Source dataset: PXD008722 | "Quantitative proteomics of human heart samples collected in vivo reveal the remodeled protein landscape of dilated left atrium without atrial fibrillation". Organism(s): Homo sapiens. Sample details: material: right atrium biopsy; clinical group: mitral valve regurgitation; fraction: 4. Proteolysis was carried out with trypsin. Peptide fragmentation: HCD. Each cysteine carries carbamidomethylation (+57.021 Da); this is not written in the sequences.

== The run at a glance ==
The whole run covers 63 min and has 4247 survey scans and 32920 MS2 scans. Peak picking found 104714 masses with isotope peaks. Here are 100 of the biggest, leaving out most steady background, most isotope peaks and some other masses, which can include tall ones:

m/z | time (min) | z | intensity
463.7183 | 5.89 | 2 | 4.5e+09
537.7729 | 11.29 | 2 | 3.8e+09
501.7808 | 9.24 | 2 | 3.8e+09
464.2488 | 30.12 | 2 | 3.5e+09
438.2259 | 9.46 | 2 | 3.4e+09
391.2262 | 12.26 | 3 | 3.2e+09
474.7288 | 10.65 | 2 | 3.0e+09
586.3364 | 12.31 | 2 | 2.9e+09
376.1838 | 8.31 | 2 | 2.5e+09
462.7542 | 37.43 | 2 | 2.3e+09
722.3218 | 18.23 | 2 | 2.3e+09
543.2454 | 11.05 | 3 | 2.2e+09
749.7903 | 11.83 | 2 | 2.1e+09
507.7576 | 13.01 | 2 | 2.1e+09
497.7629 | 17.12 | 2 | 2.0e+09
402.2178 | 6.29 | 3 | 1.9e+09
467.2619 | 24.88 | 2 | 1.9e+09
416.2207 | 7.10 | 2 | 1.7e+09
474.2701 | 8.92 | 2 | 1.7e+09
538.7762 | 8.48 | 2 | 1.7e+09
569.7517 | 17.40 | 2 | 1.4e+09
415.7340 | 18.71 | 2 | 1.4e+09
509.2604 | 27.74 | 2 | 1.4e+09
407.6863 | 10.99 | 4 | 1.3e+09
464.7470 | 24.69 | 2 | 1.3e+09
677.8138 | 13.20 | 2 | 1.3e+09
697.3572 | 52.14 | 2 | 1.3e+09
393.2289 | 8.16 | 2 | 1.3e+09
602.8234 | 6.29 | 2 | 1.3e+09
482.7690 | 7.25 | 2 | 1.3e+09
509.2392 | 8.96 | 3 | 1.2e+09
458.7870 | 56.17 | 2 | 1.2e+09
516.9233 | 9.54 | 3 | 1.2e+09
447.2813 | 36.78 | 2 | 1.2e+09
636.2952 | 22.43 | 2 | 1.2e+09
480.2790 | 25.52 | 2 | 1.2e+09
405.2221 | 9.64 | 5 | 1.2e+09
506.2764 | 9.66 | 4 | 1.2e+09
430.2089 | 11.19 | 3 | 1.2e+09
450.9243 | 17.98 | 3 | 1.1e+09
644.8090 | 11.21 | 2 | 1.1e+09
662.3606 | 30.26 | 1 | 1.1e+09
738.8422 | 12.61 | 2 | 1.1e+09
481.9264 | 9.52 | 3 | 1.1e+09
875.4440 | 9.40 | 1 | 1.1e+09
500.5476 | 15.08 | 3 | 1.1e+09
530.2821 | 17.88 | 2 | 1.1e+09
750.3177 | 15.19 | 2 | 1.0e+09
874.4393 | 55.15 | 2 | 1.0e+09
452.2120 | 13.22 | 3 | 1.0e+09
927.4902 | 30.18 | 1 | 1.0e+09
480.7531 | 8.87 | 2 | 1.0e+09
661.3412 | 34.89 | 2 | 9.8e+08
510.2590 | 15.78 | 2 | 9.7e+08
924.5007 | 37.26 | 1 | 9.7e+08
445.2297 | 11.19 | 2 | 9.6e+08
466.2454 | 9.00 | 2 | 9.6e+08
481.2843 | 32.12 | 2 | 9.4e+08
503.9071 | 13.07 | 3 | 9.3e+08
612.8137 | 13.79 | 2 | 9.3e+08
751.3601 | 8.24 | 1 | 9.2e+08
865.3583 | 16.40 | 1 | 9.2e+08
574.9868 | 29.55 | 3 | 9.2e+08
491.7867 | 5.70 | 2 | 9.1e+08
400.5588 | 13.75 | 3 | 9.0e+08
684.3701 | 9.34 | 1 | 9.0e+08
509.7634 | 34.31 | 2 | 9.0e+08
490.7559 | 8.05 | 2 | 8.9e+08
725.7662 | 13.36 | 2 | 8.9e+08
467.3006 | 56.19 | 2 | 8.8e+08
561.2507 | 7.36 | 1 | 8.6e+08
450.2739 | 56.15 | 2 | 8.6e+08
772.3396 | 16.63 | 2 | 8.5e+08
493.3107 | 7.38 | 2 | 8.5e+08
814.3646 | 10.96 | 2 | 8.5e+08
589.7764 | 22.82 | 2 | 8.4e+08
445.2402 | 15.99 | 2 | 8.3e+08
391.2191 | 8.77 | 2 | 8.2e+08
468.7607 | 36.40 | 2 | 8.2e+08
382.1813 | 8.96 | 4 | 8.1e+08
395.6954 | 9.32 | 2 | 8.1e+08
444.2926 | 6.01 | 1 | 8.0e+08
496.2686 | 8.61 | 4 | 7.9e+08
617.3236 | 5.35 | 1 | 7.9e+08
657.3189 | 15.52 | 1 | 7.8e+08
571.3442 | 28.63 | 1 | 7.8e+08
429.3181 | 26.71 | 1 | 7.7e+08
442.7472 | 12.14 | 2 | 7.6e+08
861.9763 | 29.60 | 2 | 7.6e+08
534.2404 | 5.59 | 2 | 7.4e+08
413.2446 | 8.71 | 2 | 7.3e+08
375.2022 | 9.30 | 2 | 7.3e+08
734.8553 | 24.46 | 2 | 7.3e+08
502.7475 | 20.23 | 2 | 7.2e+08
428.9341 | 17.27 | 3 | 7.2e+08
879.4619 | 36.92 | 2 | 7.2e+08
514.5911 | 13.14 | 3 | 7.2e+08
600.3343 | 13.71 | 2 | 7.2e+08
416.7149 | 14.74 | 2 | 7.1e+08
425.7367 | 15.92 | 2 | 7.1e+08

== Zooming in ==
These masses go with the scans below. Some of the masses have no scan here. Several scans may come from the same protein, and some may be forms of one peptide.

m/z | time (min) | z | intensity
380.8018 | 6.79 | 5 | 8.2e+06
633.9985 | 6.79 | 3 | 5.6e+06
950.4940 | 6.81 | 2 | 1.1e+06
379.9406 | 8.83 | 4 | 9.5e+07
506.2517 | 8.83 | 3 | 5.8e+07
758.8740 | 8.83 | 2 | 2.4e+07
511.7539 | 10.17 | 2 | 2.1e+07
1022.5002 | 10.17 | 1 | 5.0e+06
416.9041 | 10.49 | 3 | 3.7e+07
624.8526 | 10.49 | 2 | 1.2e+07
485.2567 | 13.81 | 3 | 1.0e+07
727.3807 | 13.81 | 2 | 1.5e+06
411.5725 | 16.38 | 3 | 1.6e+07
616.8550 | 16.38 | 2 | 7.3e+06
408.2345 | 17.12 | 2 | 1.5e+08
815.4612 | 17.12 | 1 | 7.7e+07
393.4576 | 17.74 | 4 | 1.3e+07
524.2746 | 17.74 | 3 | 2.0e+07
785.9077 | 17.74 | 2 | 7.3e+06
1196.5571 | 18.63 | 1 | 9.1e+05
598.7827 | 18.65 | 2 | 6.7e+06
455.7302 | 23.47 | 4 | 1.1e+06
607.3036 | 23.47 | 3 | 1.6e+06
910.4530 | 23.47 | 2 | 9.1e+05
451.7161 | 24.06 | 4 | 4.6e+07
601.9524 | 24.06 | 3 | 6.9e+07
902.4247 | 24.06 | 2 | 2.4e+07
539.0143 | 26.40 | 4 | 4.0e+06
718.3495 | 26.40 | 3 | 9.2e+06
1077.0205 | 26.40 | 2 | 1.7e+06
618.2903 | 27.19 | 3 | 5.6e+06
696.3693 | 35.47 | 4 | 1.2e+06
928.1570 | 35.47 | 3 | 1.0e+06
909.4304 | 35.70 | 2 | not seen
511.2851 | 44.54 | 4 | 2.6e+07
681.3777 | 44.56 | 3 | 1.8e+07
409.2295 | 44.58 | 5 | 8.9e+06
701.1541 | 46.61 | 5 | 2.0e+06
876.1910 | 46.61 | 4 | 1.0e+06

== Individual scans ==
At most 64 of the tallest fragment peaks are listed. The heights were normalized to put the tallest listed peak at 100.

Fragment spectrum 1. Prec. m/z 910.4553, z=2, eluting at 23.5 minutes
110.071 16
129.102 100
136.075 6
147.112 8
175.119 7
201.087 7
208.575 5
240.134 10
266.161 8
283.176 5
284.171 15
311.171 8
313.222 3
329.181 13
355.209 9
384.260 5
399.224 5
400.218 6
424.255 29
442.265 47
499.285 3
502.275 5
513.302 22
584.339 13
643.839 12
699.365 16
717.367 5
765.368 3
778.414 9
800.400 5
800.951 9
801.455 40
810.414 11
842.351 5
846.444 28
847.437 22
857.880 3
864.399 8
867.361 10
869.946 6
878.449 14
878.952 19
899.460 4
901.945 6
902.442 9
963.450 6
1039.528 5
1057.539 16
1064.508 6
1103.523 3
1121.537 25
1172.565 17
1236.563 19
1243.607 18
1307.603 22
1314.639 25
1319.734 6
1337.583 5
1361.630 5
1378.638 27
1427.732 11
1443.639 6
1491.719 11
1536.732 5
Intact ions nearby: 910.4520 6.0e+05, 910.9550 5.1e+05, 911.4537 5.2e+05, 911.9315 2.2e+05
Ion assignments: [(147.112, "y1 +K"), (284.171, "y2 +H"), (355.209, "y3 +A"), (502.275, "y4 +F"), (717.367, "y6 +NT"), (864.399, "y7 +M(+15.99)"), (1064.508, "y9 +TV"), (1121.537, "y10 +G"), (1236.563, "y11 +D"), (1307.603, "y12 +A"), (1378.638, "y13 +A"), (1491.719, "y14 +L"), (810.414, "y15^2+ +K"), (201.087, "b2 +AE"), (329.181, "b3 +K"), (442.265, "b4 +L"), (513.302, "b5 +A"), (584.339, "b6 +A"), (699.365, "b7 +D"), (1536.732, "b15"), (129.102, "y1-18"), (266.161, "y2-18"), (800.400, "y7-64"), (1057.539, "y10-64"), (1172.565, "y11-64"), (1243.607, "y12-64"), (1314.639, "y13-64"), (1427.732, "y14-64"), (778.414, "y15-64^2+"), (311.171, "b3-18"), (424.255, "b4-18"), (878.449, "parent-64^2+"), (901.945, "parent-17^2+"), (313.222, "int KLA"), (384.260, "int KLAA"), (110.071, "immonium H"), (878.952, "parent-64^2+ isotope"), (902.442, "parent-17^2+ isotope")]
Rank 1: AEKLAADGTVM(+15.99)NTFAHK
Estimated probability: 99%

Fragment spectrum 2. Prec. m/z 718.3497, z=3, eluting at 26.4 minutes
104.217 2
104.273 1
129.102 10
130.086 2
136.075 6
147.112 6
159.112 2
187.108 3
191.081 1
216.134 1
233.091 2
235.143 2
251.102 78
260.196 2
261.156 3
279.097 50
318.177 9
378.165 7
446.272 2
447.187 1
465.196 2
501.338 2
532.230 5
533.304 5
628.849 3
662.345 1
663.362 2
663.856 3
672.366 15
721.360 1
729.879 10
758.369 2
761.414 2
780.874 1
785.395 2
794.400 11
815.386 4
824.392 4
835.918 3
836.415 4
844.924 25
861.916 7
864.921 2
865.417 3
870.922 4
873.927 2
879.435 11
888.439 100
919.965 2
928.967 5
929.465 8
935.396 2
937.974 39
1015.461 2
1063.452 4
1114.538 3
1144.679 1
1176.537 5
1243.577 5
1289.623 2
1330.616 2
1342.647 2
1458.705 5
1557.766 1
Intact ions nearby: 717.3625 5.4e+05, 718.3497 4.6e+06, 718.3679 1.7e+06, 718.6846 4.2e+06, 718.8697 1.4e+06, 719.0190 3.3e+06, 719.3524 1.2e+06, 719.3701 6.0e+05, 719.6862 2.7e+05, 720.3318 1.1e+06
Ion assignments: [(147.112, "y1 +K"), (261.156, "y2 +N"), (318.177, "y3 +G"), (446.272, "y4 +K"), (533.304, "y5 +S"), (662.345, "y6 +E"), (761.414, "y7 +V"), (628.849, "y11^2+"), (672.366, "y12^2+ +S"), (729.879, "y13^2+ +D"), (794.400, "y14^2+ +E"), (844.924, "y15^2+ +T"), (888.439, "y16^2+ +S"), (937.974, "y17^2+ +V"), (279.097, "b2 +DY"), (378.165, "b3 +V"), (465.196, "b4 +S"), (129.102, "y1-18"), (130.086, "y1-17"), (663.362, "y12-18^2+"), (663.856, "y12-17^2+"), (721.360, "y13-17^2+"), (785.395, "y14-18^2+"), (835.918, "y15-18^2+"), (836.415, "y15-17^2+"), (879.435, "y16-18^2+"), (928.967, "y17-18^2+"), (929.465, "y17-17^2+"), (447.187, "b4-18"), (251.102, "a2"), (159.112, "int VS-28"), (187.108, "int VS"), (216.134, "int SK"), (136.075, "immonium Y")]
Rank 1: DYVSTEDSPRLEVESKGNK
Estimated probability: 99%

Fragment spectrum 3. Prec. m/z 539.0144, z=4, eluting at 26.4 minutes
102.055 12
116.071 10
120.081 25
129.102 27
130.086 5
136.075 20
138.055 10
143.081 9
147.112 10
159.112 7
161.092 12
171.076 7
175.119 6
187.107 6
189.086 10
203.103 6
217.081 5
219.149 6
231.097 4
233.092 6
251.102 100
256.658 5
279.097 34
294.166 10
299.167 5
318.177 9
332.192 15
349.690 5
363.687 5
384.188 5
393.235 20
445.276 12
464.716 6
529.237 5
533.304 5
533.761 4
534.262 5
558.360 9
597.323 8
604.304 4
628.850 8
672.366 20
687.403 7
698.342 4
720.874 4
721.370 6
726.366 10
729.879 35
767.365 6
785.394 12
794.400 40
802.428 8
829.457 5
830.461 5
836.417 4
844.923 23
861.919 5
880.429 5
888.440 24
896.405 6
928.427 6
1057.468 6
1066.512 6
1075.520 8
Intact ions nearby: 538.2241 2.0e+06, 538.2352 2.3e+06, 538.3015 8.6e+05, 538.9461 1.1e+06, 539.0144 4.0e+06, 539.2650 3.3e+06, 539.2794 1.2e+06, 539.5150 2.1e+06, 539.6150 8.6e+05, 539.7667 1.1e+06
Same neutral mass as scan 2, in a different charge state and at about the same time. The peaks in common include that scan's y3, y5, y11^2+, y12^2+, y13^2+, y14^2+, y15^2+ and y16^2+.
Ion assignments: [(147.112, "y1 +K"), (318.177, "y3 +GN"), (533.304, "y5 +SK"), (628.850, "y11^2+"), (672.366, "y12^2+ +S"), (729.879, "y13^2+ +D"), (794.400, "y14^2+ +E"), (844.923, "y15^2+ +T"), (888.440, "y16^2+ +S"), (279.097, "b2 +DY"), (129.102, "y1-18"), (130.086, "y1-17"), (720.874, "y13-18^2+"), (721.370, "y13-17^2+"), (785.394, "y14-18^2+"), (836.417, "y15-17^2+"), (251.102, "a2"), (159.112, "int VS-28"), (161.092, "int ST-28"), (171.076, "int ST-18"), (187.107, "int VS"), (189.086, "int ST"), (203.103, "int TE-28"), (217.081, "int ES"), (231.097, "int TE"), (102.055, "immonium E"), (136.075, "immonium Y")]
Rank 1: DYVSTEDSPRLEVESKGNK
Estimated probability: 99%
Probable second peptide in the scan: AM(+15.99)DTLGIEYGDKER, charge 3, m/z 538.59; its peaks: y1 175.119, y5 604.304, y6 767.365, y7 896.405, y9 1066.512

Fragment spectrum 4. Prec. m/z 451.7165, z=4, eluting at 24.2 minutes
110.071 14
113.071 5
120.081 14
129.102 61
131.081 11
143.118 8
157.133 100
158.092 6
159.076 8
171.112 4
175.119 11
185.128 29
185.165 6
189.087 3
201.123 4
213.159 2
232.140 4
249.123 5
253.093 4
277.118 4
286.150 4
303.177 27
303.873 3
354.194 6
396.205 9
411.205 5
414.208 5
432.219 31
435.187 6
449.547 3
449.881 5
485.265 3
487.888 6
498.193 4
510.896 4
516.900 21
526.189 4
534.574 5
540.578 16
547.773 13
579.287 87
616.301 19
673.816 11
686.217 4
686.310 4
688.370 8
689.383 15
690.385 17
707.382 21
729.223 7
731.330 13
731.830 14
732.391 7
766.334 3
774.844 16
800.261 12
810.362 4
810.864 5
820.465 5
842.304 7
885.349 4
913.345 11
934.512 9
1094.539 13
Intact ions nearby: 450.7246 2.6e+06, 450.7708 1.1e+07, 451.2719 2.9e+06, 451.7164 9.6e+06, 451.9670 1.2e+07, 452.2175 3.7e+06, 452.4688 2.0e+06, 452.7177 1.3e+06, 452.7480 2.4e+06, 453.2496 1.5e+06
Ion assignments: [(175.119, "y1 +R"), (232.140, "y2 +G"), (303.177, "y3 +A"), (432.219, "y4 +E"), (579.287, "y5 +F"), (707.382, "y6 +K"), (354.194, "y6^2+"), (820.465, "y7 +L"), (934.512, "y8 +N"), (1094.539, "y9 +C"), (547.773, "y9^2+"), (616.301, "y10^2+ +H"), (411.205, "y10^3+"), (673.816, "y11^2+ +D"), (449.547, "y11^3+"), (731.330, "y12^2+ +D"), (487.888, "y12^3+"), (774.844, "y13^2+ +S"), (516.900, "y13^3+"), (810.362, "y14^2+ +A"), (540.578, "y14^3+"), (185.128, "b2 +AL"), (158.092, "y1-17"), (286.150, "y3-17"), (414.208, "y4-18"), (766.334, "y13-17^2+"), (157.133, "a2"), (131.081, "int AS-28"), (159.076, "int AS"), (249.123, "int FE-28"), (253.093, "int DH"), (277.118, "int FE"), (110.071, "immonium H"), (120.081, "immonium F"), (449.881, "y11^3+ isotope"), (731.830, "y12^2+ isotope"), (810.864, "y14^2+ isotope")]
Rank 1: ALASDDHCNLKFEAGR
Estimated probability: 99%

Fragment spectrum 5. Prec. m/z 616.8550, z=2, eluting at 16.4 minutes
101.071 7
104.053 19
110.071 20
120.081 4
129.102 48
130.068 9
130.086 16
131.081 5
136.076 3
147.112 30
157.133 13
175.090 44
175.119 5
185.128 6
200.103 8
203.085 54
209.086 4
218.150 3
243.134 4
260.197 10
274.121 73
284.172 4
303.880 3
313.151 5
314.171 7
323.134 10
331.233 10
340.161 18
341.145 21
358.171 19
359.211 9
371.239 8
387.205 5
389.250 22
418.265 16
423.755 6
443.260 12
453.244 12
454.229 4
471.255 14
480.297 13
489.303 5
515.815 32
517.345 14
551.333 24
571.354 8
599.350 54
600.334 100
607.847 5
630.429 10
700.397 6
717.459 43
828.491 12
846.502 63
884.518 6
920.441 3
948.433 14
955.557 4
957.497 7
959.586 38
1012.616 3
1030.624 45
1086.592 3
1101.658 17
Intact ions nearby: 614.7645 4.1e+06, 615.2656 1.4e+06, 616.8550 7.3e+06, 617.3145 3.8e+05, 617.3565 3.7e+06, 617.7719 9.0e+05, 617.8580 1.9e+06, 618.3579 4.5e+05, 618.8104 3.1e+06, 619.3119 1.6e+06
Ion assignments: [(147.112, "y1 +K"), (389.250, "y4 +GGK"), (517.345, "y5 +K"), (630.429, "y6 +L"), (717.459, "y7 +S"), (846.502, "y8 +E"), (423.755, "y8^2+"), (959.586, "y9 +L"), (480.297, "y9^2+"), (1030.624, "y10 +A"), (515.815, "y10^2+"), (1101.658, "y11 +A"), (551.333, "y11^2+"), (203.085, "b2 +MA"), (274.121, "b3 +A"), (387.205, "b4 +L"), (1086.592, "b11"), (129.102, "y1-18"), (130.086, "y1-17"), (371.239, "y4-18"), (828.491, "y8-18"), (1012.616, "y10-18"), (175.090, "a2"), (359.211, "a4"), (607.847, "parent-18^2+"), (157.133, "int AL-28"), (185.128, "int AL"), (243.134, "int LE"), (314.171, "int ALE"), (104.053, "immonium M")]
Rank 1: MAALESLKGGKK
Estimated probability: 99%

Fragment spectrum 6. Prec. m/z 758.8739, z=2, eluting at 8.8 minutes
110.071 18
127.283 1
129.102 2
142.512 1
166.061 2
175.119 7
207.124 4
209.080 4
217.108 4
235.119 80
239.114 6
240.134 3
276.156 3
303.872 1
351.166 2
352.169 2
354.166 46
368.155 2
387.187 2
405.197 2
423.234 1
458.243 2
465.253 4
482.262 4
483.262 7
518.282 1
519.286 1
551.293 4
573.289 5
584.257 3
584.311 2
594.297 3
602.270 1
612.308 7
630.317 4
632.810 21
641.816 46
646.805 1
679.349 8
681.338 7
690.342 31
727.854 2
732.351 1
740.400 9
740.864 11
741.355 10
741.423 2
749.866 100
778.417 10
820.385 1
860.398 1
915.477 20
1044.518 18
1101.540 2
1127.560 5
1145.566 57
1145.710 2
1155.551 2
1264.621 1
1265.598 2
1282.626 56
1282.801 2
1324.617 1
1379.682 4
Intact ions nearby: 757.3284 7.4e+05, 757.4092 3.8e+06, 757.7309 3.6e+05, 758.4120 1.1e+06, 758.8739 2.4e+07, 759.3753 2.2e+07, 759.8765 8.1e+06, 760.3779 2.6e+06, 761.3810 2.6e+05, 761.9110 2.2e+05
Ion assignments: [(175.119, "y1 +R"), (423.234, "y3 +TF"), (551.293, "y4 +Q"), (679.349, "y5 +Q"), (778.417, "y6 +V"), (915.477, "y7 +H"), (458.243, "y7^2+"), (1044.518, "y8 +E"), (1145.566, "y9 +T"), (573.289, "y9^2+"), (1282.626, "y10 +H"), (641.816, "y10^2+"), (1379.682, "y11 +P"), (690.342, "y11^2+"), (235.119, "b2 +HP"), (602.270, "b5 +HTE"), (1127.560, "y9-18"), (1264.621, "y10-18"), (1265.598, "y10-17"), (632.810, "y10-18^2+"), (681.338, "y11-18^2+"), (217.108, "b2-18"), (354.166, "b3-18"), (584.257, "b5-18"), (820.385, "b7-18"), (1324.617, "b11-18"), (207.124, "a2"), (749.866, "parent-18^2+"), (239.114, "int HT"), (368.155, "int HTE"), (110.071, "immonium H")]
Rank 1: HPHTEHVQQTFR
Estimated probability: 99%

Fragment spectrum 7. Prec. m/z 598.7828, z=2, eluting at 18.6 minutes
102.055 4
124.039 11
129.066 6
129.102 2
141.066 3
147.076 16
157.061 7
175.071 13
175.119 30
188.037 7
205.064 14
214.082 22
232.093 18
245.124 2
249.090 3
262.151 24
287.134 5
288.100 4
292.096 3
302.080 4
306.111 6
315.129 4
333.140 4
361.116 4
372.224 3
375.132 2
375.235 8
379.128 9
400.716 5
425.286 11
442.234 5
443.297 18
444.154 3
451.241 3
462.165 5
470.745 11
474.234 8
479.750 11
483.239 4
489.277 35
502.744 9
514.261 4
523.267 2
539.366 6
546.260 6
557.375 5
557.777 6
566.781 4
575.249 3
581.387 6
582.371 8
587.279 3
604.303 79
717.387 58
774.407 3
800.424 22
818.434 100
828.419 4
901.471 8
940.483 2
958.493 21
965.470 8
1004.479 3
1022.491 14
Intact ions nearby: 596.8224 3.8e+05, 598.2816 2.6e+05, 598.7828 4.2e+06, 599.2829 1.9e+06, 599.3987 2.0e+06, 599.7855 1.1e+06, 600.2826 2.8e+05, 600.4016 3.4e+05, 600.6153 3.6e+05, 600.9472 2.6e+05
Ion assignments: [(175.119, "y1 +R"), (262.151, "y2 +S"), (375.235, "y3 +I"), (489.277, "y4 +N"), (604.303, "y5 +D"), (717.387, "y6 +L"), (818.434, "y7 +T"), (965.470, "y8 +M(+15.99)"), (483.239, "y8^2+"), (1022.491, "y9 +G"), (175.071, "b2 +SS"), (232.093, "b3 +G"), (379.128, "b4 +M(+15.99)"), (245.124, "y2-17"), (587.279, "y5-17"), (800.424, "y7-18"), (400.716, "y7-18^2+"), (901.471, "y8-64"), (451.241, "y8-64^2+"), (474.234, "y8-18^2+"), (958.493, "y9-64"), (1004.479, "y9-18"), (502.744, "y9-18^2+"), (546.260, "y10-18^2+"), (157.061, "b2-18"), (214.082, "b3-18"), (315.129, "b4-64"), (361.116, "b4-18"), (462.165, "b5-18"), (575.249, "b6-18"), (147.076, "a2"), (566.781, "parent-64^2+"), (205.064, "int GM(+15.99)"), (249.090, "int M(+15.99)T"), (288.100, "int GM(+15.99)T-18"), (292.096, "int SGM(+15.99)"), (306.111, "int GM(+15.99)T")]
Rank 1: SSGM(+15.99)TLDNISR
Estimated probability: 99%

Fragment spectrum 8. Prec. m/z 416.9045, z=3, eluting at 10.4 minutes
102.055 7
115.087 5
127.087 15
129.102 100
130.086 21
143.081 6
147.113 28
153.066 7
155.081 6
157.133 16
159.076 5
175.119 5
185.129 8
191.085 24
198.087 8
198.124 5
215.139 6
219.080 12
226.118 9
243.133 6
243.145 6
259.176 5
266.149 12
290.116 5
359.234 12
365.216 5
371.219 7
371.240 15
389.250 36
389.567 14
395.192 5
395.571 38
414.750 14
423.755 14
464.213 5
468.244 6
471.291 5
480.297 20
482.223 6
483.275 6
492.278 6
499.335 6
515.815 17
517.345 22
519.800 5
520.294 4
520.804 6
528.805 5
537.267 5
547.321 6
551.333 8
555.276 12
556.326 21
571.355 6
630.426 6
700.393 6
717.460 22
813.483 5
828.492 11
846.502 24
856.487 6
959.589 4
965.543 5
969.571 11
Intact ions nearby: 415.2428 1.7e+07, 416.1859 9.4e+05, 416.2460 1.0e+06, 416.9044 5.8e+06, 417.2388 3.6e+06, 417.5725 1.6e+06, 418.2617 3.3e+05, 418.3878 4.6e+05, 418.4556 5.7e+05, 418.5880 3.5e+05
Relative to scan 5, this peptide measures about 16.00 Da heavier. Shared peaks include that scan's y6, y7, y8, y8^2+, y9, y9^2+, y10^2+ and y11^2+. Moved by the same mass: that scan's b2 to 219.080, b3 to 290.116.
Ion assignments: [(147.113, "y1 +K"), (389.250, "y4 +GGK"), (517.345, "y5 +K"), (259.176, "y5^2+"), (630.426, "y6 +L"), (717.460, "y7 +S"), (359.234, "y7^2+"), (846.502, "y8 +E"), (423.755, "y8^2+"), (959.589, "y9 +L"), (480.297, "y9^2+"), (515.815, "y10^2+ +A"), (551.333, "y11^2+ +A"), (219.080, "b2 +M(+15.99)A"), (290.116, "b3 +A"), (129.102, "y1-18"), (130.086, "y1-17"), (371.240, "y4-18"), (828.492, "y8-18"), (414.750, "y8-18^2+"), (471.291, "y9-18^2+"), (155.081, "b2-64"), (226.118, "b3-64"), (468.244, "b5-64"), (555.276, "b6-64"), (191.085, "a2"), (395.571, "parent-64^3+"), (115.087, "int AA-28"), (143.081, "int AA"), (157.133, "int AL-28"), (185.129, "int AL"), (215.139, "int LE-28"), (243.133, "int LE"), (243.145, "int KGG"), (102.055, "immonium E")]
Rank 1: M(+15.99)AALESLKGGKK
Estimated probability: 99%

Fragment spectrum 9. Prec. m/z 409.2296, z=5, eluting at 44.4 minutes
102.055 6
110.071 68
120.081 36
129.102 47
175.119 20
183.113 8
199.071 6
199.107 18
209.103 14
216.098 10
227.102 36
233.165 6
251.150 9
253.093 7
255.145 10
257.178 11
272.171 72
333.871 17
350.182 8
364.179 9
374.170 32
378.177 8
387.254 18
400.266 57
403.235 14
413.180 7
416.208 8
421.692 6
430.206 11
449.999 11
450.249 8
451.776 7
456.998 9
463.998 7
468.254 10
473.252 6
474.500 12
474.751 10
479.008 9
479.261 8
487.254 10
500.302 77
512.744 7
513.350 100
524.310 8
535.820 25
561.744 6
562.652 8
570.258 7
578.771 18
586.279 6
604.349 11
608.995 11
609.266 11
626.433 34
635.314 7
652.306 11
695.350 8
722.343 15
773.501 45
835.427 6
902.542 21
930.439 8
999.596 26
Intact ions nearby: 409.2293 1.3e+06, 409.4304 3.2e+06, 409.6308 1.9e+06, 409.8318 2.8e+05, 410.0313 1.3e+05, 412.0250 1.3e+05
Ion assignments: [(175.119, "y1 +R"), (272.171, "y2 +P"), (400.266, "y3 +K"), (513.350, "y4 +I"), (257.178, "y4^2+"), (626.433, "y5 +I"), (773.501, "y6 +F"), (387.254, "y6^2+"), (902.542, "y7 +E"), (451.776, "y7^2+"), (999.596, "y8 +P"), (500.302, "y8^2+"), (333.871, "y8^3+"), (535.820, "y9^2+ +A"), (604.349, "y10^2+ +H"), (403.235, "y10^3+"), (524.310, "y13^3+ +HLL"), (562.652, "y14^3+ +D"), (609.266, "b5"), (722.343, "b6 +L"), (835.427, "b7 +L"), (635.314, "b11^2+"), (255.145, "y2-17"), (199.107, "int PE-28"), (209.103, "int HA"), (227.102, "int PE"), (251.150, "int HL"), (253.093, "int DH"), (374.170, "int PEF"), (479.261, "int DHLL"), (487.254, "int PEFI"), (102.055, "immonium E"), (110.071, "immonium H"), (120.081, "immonium F")]
Rank 1: LNEDHLLHAPEFIIKPR
Estimated probability: 99%

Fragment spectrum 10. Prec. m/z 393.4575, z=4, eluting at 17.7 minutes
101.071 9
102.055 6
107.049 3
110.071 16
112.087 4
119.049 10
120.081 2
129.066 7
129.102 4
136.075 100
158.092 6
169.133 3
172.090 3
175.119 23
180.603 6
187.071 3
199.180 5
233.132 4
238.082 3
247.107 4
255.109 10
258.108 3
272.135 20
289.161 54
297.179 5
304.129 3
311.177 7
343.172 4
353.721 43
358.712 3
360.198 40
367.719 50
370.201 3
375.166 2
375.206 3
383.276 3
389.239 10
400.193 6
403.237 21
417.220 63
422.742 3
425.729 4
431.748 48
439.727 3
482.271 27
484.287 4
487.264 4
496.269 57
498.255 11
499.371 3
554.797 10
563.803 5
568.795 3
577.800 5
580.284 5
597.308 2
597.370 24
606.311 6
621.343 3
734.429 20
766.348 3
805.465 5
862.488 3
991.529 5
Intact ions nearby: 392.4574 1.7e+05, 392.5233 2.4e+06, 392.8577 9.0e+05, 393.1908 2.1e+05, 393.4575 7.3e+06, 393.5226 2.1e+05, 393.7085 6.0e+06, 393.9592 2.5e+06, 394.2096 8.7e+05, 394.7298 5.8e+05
Ion assignments: [(175.119, "y1 +R"), (289.161, "y2 +N"), (360.198, "y3 +A"), (180.603, "y3^2+"), (417.220, "y4 +G"), (580.284, "y5 +Y"), (766.348, "y7 +GE"), (383.276, "b3 +IIR"), (597.370, "b5 +VD"), (734.429, "b6 +H"), (367.719, "b6^2+"), (805.465, "b7 +A"), (403.237, "b7^2+"), (862.488, "b8 +G"), (431.748, "b8^2+"), (991.529, "b9 +E"), (496.269, "b9^2+"), (577.800, "b10^2+ +Y"), (606.311, "b11^2+ +G"), (158.092, "y1-17"), (272.135, "y2-17"), (343.172, "y3-17"), (172.090, "y3-17^2+"), (400.193, "y4-17"), (375.166, "y7-17^2+"), (358.712, "b6-18^2+"), (422.742, "b8-18^2+"), (487.264, "b9-18^2+"), (568.795, "b10-18^2+"), (597.308, "b11-18^2+"), (199.180, "a2"), (101.071, "int AG-28"), (129.066, "int AG"), (187.071, "int GE"), (258.108, "int AGE"), (484.287, "int IRVD"), (102.055, "immonium E"), (110.071, "immonium H"), (112.087, "immonium R-17"), (136.075, "immonium Y")]
Rank 1: IIRVDHAGEYGANR
Estimated probability: 99%

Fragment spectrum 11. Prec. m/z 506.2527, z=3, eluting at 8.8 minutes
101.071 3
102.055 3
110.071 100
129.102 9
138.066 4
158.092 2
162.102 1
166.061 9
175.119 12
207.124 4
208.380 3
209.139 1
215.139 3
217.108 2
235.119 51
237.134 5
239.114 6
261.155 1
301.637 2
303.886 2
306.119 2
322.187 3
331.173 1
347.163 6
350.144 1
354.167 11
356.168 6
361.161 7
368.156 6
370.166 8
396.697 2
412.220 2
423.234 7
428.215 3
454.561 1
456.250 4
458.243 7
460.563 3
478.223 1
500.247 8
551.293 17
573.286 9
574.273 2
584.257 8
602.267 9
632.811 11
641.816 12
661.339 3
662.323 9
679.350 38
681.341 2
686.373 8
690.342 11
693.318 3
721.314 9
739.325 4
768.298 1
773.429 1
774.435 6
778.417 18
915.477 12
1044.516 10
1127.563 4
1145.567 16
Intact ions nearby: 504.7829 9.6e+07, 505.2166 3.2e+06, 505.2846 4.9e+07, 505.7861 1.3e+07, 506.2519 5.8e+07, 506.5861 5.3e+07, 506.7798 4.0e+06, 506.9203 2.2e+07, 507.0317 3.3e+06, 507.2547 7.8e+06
The same neutral mass as scan 6, at another charge and at about the same time. The peaks in common include scan 6's y6, y7, y7^2+, y8, y9, y9^2+, y10^2+ and y11^2+.
Ion assignments: [(175.119, "y1 +R"), (322.187, "y2 +F"), (423.234, "y3 +T"), (551.293, "y4 +Q"), (679.350, "y5 +Q"), (778.417, "y6 +V"), (915.477, "y7 +H"), (458.243, "y7^2+"), (1044.516, "y8 +E"), (1145.567, "y9 +T"), (573.286, "y9^2+"), (641.816, "y10^2+ +H"), (428.215, "y10^3+"), (690.342, "y11^2+ +P"), (460.563, "y11^3+"), (235.119, "b2 +HP"), (602.267, "b5 +HTE"), (301.637, "b5^2+"), (739.325, "b6 +H"), (370.166, "b6^2+"), (158.092, "y1-17"), (661.339, "y5-18"), (662.323, "y5-17"), (331.173, "y5-18^2+"), (1127.563, "y9-18"), (632.811, "y10-18^2+"), (681.341, "y11-18^2+"), (217.108, "b2-18"), (354.167, "b3-18"), (584.257, "b5-18"), (721.314, "b6-18"), (361.161, "b6-18^2+"), (207.124, "a2"), (574.273, "a5"), (500.247, "parent-18^3+"), (209.139, "int HV-28"), (237.134, "int HV"), (239.114, "int HT"), (350.144, "int HTE-18"), (368.156, "int HTE"), (101.071, "immonium Q"), (102.055, "immonium E"), (110.071, "immonium H")]
Rank 1: HPHTEHVQQTFR
Estimated probability: 99%

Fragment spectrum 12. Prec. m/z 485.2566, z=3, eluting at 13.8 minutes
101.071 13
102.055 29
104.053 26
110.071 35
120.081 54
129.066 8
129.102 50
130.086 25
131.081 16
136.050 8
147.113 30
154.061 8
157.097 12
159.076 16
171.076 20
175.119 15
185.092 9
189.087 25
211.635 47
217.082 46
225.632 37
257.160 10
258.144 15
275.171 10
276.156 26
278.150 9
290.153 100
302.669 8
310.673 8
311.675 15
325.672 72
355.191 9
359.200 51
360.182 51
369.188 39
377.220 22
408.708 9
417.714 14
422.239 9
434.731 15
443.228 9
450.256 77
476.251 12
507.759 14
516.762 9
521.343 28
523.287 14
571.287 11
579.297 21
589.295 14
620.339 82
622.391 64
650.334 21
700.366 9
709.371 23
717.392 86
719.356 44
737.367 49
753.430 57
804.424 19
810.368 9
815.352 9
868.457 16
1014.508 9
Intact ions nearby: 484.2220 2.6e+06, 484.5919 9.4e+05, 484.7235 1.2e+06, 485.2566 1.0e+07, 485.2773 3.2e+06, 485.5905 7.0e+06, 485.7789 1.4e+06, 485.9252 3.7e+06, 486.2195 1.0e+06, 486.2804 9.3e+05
Ion assignments: [(147.113, "y1 +K"), (275.171, "y2 +Q"), (422.239, "y3 +F"), (523.287, "y4 +T"), (620.339, "y5 +P"), (310.673, "y5^2+"), (717.392, "y6 +P"), (359.200, "y6^2+"), (804.424, "y7 +S"), (571.287, "y10^2+ +HEA"), (450.256, "b4"), (225.632, "b4^2+"), (579.297, "b5 +E"), (290.153, "b5^2+"), (650.334, "b6 +A"), (325.672, "b6^2+"), (737.367, "b7 +S"), (369.188, "b7^2+"), (417.714, "b8^2+ +P"), (516.762, "b10^2+ +PT"), (129.102, "y1-18"), (130.086, "y1-17"), (257.160, "y2-18"), (258.144, "y2-17"), (700.366, "y6-17"), (719.356, "b7-18"), (360.182, "b7-18^2+"), (408.708, "b8-18^2+"), (1014.508, "b10-18"), (507.759, "b10-18^2+"), (709.371, "a7"), (131.081, "int AS-28"), (157.097, "int SP-28"), (159.076, "int AS"), (185.092, "int SP"), (443.228, "int PPTF"), (101.071, "immonium Q"), (102.055, "immonium E"), (110.071, "immonium H"), (120.081, "immonium F")]
Rank 1: GRVHEASPPTFQK
Estimated probability: 99%

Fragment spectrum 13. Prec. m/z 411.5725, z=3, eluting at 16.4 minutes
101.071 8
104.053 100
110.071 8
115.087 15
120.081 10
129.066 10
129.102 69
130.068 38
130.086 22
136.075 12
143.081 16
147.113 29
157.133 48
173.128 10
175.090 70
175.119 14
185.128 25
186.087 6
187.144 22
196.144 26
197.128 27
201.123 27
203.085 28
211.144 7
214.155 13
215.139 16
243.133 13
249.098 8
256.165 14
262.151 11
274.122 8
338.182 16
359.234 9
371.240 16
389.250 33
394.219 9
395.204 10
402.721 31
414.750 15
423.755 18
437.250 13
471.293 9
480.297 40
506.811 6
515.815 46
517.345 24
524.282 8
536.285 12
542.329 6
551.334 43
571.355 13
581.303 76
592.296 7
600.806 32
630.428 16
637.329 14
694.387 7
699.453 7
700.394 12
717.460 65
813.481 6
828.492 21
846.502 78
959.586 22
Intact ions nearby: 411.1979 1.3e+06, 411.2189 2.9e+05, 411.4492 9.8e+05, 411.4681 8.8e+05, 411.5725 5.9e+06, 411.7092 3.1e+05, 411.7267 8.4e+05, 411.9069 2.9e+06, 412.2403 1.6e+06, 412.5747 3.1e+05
Same neutral mass as scan 5, at another charge and at about the same time. Recurring here: that scan's y6, y7, y8, y8^2+, y9, y9^2+, y10^2+ and y11^2+.
Ion assignments: [(147.113, "y1 +K"), (389.250, "y4 +GGK"), (517.345, "y5 +K"), (630.428, "y6 +L"), (717.460, "y7 +S"), (359.234, "y7^2+"), (846.502, "y8 +E"), (423.755, "y8^2+"), (959.586, "y9 +L"), (480.297, "y9^2+"), (515.815, "y10^2+ +A"), (551.334, "y11^2+ +A"), (203.085, "b2 +MA"), (274.122, "b3 +A"), (129.102, "y1-18"), (130.086, "y1-17"), (371.240, "y4-18"), (699.453, "y7-18"), (828.492, "y8-18"), (414.750, "y8-18^2+"), (471.293, "y9-18^2+"), (506.811, "y10-18^2+"), (542.329, "y11-18^2+"), (175.090, "a2"), (115.087, "int AA-28"), (143.081, "int AA"), (157.133, "int AL-28"), (173.128, "int SL-28"), (185.128, "int AL"), (201.123, "int SL"), (215.139, "int LE-28"), (243.133, "int LE"), (256.165, "int AAL"), (104.053, "immonium M")]
Rank 1: MAALESLKGGKK
Estimated probability: 99%
Probable second peptide in the scan: QIGSVYR, charge 2, m/z 411.73; its peaks: y1 175.119, y2 338.182, y3 437.250, y4 524.282, y5 581.303, y6 694.387

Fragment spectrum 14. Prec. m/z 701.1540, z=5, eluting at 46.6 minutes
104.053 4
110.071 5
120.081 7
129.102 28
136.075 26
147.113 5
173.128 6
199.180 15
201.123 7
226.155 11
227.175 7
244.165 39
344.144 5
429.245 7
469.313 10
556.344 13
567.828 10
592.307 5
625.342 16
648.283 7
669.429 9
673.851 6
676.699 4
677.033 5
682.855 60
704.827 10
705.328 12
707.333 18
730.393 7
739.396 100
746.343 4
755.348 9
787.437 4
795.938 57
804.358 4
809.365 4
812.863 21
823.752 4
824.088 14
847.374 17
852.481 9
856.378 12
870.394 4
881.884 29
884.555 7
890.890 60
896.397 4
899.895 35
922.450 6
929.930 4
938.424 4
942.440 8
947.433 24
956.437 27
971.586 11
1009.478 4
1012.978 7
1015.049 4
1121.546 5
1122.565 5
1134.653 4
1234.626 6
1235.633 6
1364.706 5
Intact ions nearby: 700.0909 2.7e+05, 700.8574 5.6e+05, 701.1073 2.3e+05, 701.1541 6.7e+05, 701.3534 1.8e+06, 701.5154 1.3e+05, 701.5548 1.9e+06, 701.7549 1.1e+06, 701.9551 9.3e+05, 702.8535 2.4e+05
Ion assignments: [(147.113, "y1 +K"), (244.165, "y2 +P"), (469.313, "y4 +PK"), (556.344, "y5 +S"), (669.429, "y6 +L"), (884.555, "y8 +SK"), (971.586, "y9 +S"), (1134.653, "y10 +Y"), (567.828, "y10^2+"), (625.342, "y11^2+ +D"), (1364.706, "y12 +D"), (682.855, "y12^2+"), (739.396, "y13^2+ +L"), (795.938, "y14^2+ +L"), (852.481, "y15^2+ +L"), (429.245, "b5"), (592.307, "b6 +Y"), (707.333, "b7 +D"), (870.394, "b8 +Y"), (648.283, "b13^2+"), (704.827, "b14^2+ +L"), (755.348, "b15^2+ +T"), (812.863, "b16^2+ +D"), (856.378, "b17^2+ +S"), (899.895, "b18^2+ +S"), (956.437, "b19^2+ +L"), (1012.978, "b20^2+ +L"), (129.102, "y1-18"), (226.155, "y2-18"), (673.851, "y12-18^2+"), (730.393, "y13-18^2+"), (1235.633, "y23-18^2+"), (746.343, "b15-18^2+"), (804.358, "b16-17^2+"), (847.374, "b17-18^2+"), (890.890, "b18-18^2+"), (947.433, "b19-18^2+"), (173.128, "int SL-28"), (199.180, "int LL-28"), (201.123, "int SL"), (227.175, "int LL"), (344.144, "int LDD"), (110.071, "immonium H"), (136.075, "immonium Y"), (705.328, "b14^2+ isotope")]
Rank 1: KAASAYDYGSSHGLTDSSLLLDDYSSKLSPKPK
Estimated probability: 99%

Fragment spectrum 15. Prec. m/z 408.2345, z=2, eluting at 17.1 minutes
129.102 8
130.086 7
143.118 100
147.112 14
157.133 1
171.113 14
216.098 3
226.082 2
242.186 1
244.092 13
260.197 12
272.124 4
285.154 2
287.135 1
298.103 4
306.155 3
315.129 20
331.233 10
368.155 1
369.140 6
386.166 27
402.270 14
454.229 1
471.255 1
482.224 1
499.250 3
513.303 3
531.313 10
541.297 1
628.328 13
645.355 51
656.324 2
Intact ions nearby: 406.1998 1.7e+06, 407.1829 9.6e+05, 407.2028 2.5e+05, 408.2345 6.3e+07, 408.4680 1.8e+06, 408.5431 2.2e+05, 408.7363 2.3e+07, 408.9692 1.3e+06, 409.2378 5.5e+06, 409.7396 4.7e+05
Ion assignments: [(147.112, "y1 +K"), (260.197, "y2 +I"), (331.233, "y3 +A"), (402.270, "y4 +A"), (531.313, "y5 +E"), (645.355, "y6 +N"), (171.113, "b2 +GL"), (285.154, "b3 +N"), (129.102, "y1-18"), (130.086, "y1-17"), (242.186, "y2-18"), (513.303, "y5-18"), (628.328, "y6-17"), (143.118, "a2"), (216.098, "int NE-28"), (226.082, "int NE-18"), (244.092, "int NE"), (272.124, "int EAA"), (315.129, "int NEA"), (386.166, "int NEAA")]
Rank 1: GLNEAAIK
Estimated probability: 99%

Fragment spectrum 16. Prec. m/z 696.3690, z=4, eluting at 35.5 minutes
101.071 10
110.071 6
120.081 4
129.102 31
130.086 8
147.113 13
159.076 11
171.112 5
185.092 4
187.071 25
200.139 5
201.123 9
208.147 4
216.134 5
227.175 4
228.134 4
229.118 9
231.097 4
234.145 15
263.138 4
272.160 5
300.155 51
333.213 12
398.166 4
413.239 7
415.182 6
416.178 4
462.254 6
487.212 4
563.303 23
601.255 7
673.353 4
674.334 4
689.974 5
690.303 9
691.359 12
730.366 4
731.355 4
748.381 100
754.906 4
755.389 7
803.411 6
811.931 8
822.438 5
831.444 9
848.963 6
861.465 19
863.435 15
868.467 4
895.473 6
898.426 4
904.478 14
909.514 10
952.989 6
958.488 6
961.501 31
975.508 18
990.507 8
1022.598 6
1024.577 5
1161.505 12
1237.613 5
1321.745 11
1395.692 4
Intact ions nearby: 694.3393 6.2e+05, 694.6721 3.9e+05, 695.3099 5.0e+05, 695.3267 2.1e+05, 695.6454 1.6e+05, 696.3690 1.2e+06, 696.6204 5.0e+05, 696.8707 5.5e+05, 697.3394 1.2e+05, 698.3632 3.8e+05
Ion assignments: [(147.113, "y1 +K"), (234.145, "y2 +S"), (333.213, "y3 +V"), (462.254, "y4 +E"), (563.303, "y5 +T"), (691.359, "y6 +Q"), (748.381, "y7 +G"), (861.465, "y8 +L"), (975.508, "y9 +N"), (731.355, "y14^2+"), (187.071, "b2 +DA"), (300.155, "b3 +L"), (413.239, "b4 +L"), (1024.577, "b10"), (1321.745, "b13 +PSL"), (904.478, "b18^2+"), (961.501, "b19^2+ +N"), (129.102, "y1-18"), (130.086, "y1-17"), (216.134, "y2-18"), (673.353, "y6-18"), (674.334, "y6-17"), (730.366, "y7-18"), (958.488, "y9-17"), (831.444, "b17-18^2+"), (895.473, "b18-18^2+"), (952.989, "b19-17^2+"), (159.076, "a2"), (272.160, "a3"), (171.112, "int LG"), (185.092, "int PS"), (200.139, "int NL-28"), (201.123, "int SL"), (227.175, "int LL"), (228.134, "int NL"), (229.118, "int EV"), (231.097, "int TE"), (416.178, "int GQTE"), (487.212, "int PSSSQ"), (601.255, "int PSSSQN"), (101.071, "immonium Q")]
Rank 1: DALLGSKPNKPSLPSSSQNLGQTEVSK
Estimated probability: 99%

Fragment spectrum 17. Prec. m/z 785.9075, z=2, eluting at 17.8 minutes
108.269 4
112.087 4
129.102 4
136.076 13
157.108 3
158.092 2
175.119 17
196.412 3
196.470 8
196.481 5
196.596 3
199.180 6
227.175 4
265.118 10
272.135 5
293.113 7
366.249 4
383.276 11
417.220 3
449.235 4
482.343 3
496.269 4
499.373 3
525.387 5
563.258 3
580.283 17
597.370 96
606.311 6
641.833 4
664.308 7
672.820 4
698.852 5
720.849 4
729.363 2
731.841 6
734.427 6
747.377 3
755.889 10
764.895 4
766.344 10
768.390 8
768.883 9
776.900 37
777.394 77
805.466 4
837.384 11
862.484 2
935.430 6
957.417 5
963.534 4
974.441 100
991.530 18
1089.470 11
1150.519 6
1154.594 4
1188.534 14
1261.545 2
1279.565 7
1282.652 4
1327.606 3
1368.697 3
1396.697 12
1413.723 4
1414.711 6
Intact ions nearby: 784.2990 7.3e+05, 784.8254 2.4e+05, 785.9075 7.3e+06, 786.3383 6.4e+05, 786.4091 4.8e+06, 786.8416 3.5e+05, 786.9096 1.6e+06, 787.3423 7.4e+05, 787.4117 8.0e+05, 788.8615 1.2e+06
The same neutral mass as scan 10, in a different charge state and at about the same time. The peaks in common include that scan's b8, b9, b9^2+, b11^2+, y1, y4, y5 and y7.
Ion assignments: [(175.119, "y1 +R"), (417.220, "y4 +GAN"), (580.283, "y5 +Y"), (766.344, "y7 +GE"), (837.384, "y8 +A"), (974.441, "y9 +H"), (1089.470, "y10 +D"), (1188.534, "y11 +V"), (672.820, "y12^2+ +R"), (729.363, "y13^2+ +I"), (227.175, "b2 +II"), (383.276, "b3 +R"), (482.343, "b4 +V"), (597.370, "b5 +D"), (734.427, "b6 +H"), (805.466, "b7 +A"), (862.484, "b8 +G"), (991.530, "b9 +E"), (496.269, "b9^2+"), (1154.594, "b10 +Y"), (606.311, "b11^2+ +G"), (1282.652, "b12 +A"), (641.833, "b12^2+"), (1396.697, "b13 +N"), (698.852, "b13^2+"), (157.108, "y1-18"), (158.092, "y1-17"), (272.135, "y2-17"), (563.258, "y5-17"), (957.417, "y9-17"), (1327.606, "y12-17"), (664.308, "y12-17^2+"), (720.849, "y13-17^2+"), (366.249, "b3-17"), (199.180, "a2"), (963.534, "a9"), (1368.697, "a13"), (776.900, "parent-18^2+"), (777.394, "parent-17^2+"), (265.118, "int EY-28"), (293.113, "int EY"), (112.087, "immonium R-17"), (136.076, "immonium Y")]
Rank 1: IIRVDHAGEYGANR
Estimated probability: 99%

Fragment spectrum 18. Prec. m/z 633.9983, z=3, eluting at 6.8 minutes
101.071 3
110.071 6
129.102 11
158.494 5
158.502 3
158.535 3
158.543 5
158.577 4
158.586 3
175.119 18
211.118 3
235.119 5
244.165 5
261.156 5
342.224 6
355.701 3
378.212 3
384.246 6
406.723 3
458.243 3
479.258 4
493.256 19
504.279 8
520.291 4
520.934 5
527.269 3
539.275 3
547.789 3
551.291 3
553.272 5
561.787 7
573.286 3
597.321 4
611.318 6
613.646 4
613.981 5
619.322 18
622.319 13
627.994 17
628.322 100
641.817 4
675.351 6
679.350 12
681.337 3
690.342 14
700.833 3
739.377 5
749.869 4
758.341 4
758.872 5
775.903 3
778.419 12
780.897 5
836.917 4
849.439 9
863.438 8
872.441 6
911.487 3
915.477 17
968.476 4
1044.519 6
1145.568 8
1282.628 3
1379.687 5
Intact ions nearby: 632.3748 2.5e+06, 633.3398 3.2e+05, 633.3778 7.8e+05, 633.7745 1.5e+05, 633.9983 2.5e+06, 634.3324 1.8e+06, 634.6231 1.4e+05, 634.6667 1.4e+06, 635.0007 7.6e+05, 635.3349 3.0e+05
Relative to scan 11, this peptide measures about 383.24 Da heavier. Shared peaks include scan 11's y6, y7, y7^2+, y8, y9, y9^2+, y10^2+ and y11^2+. Shifted by that mass, divided by the ion's charge: scan 11's b5^2+ to 493.256 (b8^2+ here), b6^2+ to 561.787 (b9^2+ here).
Ion assignments: [(175.119, "y1 +R"), (551.291, "y4 +QTF"), (679.350, "y5 +Q"), (778.419, "y6 +V"), (915.477, "y7 +H"), (458.243, "y7^2+"), (1044.519, "y8 +E"), (1145.568, "y9 +T"), (573.286, "y9^2+"), (1282.628, "y10 +H"), (641.817, "y10^2+"), (1379.687, "y11 +P"), (690.342, "y11^2+"), (758.872, "y12^2+ +H"), (836.917, "y13^2+ +R"), (384.246, "b3 +ARR"), (261.156, "b4^2+ +H"), (378.212, "b6^2+ +PH"), (493.256, "b8^2+ +TE"), (561.787, "b9^2+ +H"), (611.318, "b10^2+ +V"), (675.351, "b11^2+ +Q"), (739.377, "b12^2+ +Q"), (863.438, "b14^2+ +TF"), (681.337, "y11-18^2+"), (749.869, "y12-18^2+"), (211.118, "b2-17"), (504.279, "b4-17"), (968.476, "b8-17"), (553.272, "b9-17^2+"), (780.897, "b13-18^2+"), (627.994, "parent-18^3+"), (628.322, "parent-17^3+"), (235.119, "int HP"), (101.071, "immonium Q"), (110.071, "immonium H")]
Rank 1: ARRHPHTEHVQQTFR
Estimated probability: 99%

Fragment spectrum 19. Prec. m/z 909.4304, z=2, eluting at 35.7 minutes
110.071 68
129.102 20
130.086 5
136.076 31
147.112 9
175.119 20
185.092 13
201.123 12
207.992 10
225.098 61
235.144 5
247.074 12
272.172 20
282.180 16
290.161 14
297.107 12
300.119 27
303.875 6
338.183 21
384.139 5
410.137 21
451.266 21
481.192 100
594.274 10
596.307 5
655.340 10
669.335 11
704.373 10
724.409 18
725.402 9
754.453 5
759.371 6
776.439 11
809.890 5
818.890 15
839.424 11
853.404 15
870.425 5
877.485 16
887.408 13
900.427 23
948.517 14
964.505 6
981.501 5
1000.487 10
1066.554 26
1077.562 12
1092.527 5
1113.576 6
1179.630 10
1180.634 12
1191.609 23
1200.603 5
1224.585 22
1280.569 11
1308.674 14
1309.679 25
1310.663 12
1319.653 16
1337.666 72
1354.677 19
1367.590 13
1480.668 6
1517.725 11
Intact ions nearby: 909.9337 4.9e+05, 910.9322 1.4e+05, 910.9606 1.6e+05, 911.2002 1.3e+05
Ion assignments: [(297.107, "y2 +DY"), (384.139, "y3 +S"), (481.192, "y4 +P"), (594.274, "y5 +L"), (1280.569, "y11"), (1367.590, "y12 +S"), (1480.668, "y13 +L"), (225.098, "b2 +HS"), (338.183, "b3 +L"), (451.266, "b4 +L"), (853.404, "b8"), (981.501, "b9 +K"), (1224.585, "b11 +EN"), (1337.666, "b12 +L"), (669.335, "b12^2+"), (818.890, "b15^2+ +PSD"), (1092.527, "b10-18"), (1319.653, "b12-18"), (809.890, "b15-18^2+"), (1309.679, "a12"), (900.427, "parent-18^2+"), (185.092, "int PS"), (201.123, "int SL"), (300.119, "int PSD"), (110.071, "immonium H"), (136.076, "immonium Y")]
Rank 1: HSLLSGEEKENLPSDY
Estimated probability: 99%

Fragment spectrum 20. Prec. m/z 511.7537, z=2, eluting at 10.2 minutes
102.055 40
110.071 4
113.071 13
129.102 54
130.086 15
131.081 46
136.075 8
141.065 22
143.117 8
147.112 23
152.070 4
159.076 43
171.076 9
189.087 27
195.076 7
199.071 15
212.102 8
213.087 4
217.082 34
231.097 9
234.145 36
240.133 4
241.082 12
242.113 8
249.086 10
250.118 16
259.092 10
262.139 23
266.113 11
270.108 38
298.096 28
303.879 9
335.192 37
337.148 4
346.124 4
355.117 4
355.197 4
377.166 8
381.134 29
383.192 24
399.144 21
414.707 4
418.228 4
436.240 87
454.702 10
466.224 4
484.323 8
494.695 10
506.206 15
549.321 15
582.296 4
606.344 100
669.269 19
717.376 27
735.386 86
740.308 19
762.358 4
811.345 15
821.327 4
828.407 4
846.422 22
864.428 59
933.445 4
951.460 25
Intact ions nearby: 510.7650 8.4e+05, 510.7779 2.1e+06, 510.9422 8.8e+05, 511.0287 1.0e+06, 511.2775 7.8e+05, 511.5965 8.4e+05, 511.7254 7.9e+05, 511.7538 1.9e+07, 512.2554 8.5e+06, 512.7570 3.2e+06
Ion assignments: [(147.112, "y1 +K"), (234.145, "y2 +S"), (335.192, "y3 +T"), (436.240, "y4 +T"), (549.321, "y5 +I"), (606.344, "y6 +G"), (735.386, "y7 +E"), (864.428, "y8 +E"), (951.460, "y9 +S"), (159.076, "b2 +AS"), (129.102, "y1-18"), (130.086, "y1-17"), (418.228, "y4-18"), (717.376, "y7-18"), (846.422, "y8-18"), (933.445, "y9-18"), (141.065, "b2-18"), (270.108, "b3-18"), (131.081, "a2"), (171.076, "int TS-18"), (189.087, "int TS"), (199.071, "int SE-18"), (217.082, "int SE"), (231.097, "int EE-28"), (241.082, "int EE-18"), (259.092, "int EE"), (346.124, "int SEE"), (102.055, "immonium E")]
Rank 1: ASEEGITTSK
Estimated probability: 99%

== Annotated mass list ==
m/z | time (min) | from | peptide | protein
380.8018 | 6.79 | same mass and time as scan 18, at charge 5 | ARRHPHTEHVQQTFR | HSPB7
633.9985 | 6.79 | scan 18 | ARRHPHTEHVQQTFR | HSPB7
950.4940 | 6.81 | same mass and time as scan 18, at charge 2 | ARRHPHTEHVQQTFR | HSPB7
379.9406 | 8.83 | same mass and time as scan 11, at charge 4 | HPHTEHVQQTFR | HSPB7
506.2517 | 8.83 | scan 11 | HPHTEHVQQTFR | HSPB7
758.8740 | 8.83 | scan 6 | HPHTEHVQQTFR | HSPB7
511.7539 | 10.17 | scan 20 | ASEEGITTSK | MYOM1
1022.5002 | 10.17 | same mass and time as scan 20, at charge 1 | ASEEGITTSK | MYOM1
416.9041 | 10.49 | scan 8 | M(+15.99)AALESLKGGKK | MYOM1
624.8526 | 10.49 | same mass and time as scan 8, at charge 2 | M(+15.99)AALESLKGGKK | MYOM1
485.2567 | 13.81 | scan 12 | GRVHEASPPTFQK | MYOM1
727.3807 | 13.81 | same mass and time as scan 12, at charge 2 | GRVHEASPPTFQK | MYOM1
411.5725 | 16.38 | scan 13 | MAALESLKGGKK | MYOM1
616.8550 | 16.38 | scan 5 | MAALESLKGGKK | MYOM1
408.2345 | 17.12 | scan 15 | GLNEAAIK | MYOM1
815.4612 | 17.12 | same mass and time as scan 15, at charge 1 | GLNEAAIK | MYOM1
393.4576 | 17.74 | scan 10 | IIRVDHAGEYGANR | COQ7
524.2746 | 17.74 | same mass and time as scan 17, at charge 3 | IIRVDHAGEYGANR | COQ7
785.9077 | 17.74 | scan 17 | IIRVDHAGEYGANR | COQ7
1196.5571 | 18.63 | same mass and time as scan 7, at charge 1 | SSGM(+15.99)TLDNISR | COQ7
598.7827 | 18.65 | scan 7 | SSGM(+15.99)TLDNISR | COQ7
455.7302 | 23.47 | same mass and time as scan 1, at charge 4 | AEKLAADGTVM(+15.99)NTFAHK | HSPB7
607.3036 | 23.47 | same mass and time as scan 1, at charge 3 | AEKLAADGTVM(+15.99)NTFAHK | HSPB7
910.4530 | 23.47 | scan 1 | AEKLAADGTVM(+15.99)NTFAHK | HSPB7
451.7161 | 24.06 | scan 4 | ALASDDHCNLKFEAGR | MYOM1
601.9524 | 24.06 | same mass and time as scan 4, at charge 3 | ALASDDHCNLKFEAGR | MYOM1
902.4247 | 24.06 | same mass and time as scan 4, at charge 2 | ALASDDHCNLKFEAGR | MYOM1
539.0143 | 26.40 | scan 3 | DYVSTEDSPRLEVESKGNK | MYOM1
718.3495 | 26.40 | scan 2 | DYVSTEDSPRLEVESKGNK | MYOM1
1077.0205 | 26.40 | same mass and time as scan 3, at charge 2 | DYVSTEDSPRLEVESKGNK | MYOM1
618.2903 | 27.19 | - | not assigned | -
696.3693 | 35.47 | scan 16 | DALLGSKPNKPSLPSSSQNLGQTEVSK | MYOM1
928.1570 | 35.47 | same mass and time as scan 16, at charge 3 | DALLGSKPNKPSLPSSSQNLGQTEVSK | MYOM1
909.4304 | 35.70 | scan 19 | HSLLSGEEKENLPSDY | MYOM1
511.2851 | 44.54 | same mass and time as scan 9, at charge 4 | LNEDHLLHAPEFIIKPR | MYOM1
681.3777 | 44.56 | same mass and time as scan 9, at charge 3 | LNEDHLLHAPEFIIKPR | MYOM1
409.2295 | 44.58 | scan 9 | LNEDHLLHAPEFIIKPR | MYOM1
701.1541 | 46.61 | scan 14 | KAASAYDYGSSHGLTDSSLLLDDYSSKLSPKPK | MYOM1
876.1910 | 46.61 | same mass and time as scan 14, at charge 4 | KAASAYDYGSSHGLTDSSLLLDDYSSKLSPKPK | MYOM1

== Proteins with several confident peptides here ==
- Scans 1, 6, 11 and 18: 3 peptides of Heat shock protein beta-7 (HSPB7, Q9UBY9). These scans cover residues 109-125 and 151-165 of its 170 residues.
- Scans 2, 3, 4, 5, 8, 9, 12, 13, 14, 15, 16, 19 and 20: 10 peptides of Myomesin-1 (MYOM1, P52179). These scans cover residues 85-117, 121-136, 173-182, 268-284, 859-898, 1089-1096, 1174-1192, 1612-1627 and 1672-1683 of its 1685 residues.
- Scans 7, 10 and 17: 2 peptides of NADPH-dependent 3-demethoxyubiquinone 3-hydroxylase, mitochondrial (COQ7, Q99807). These scans cover residues 36-46 and 52-65 of its 217 residues.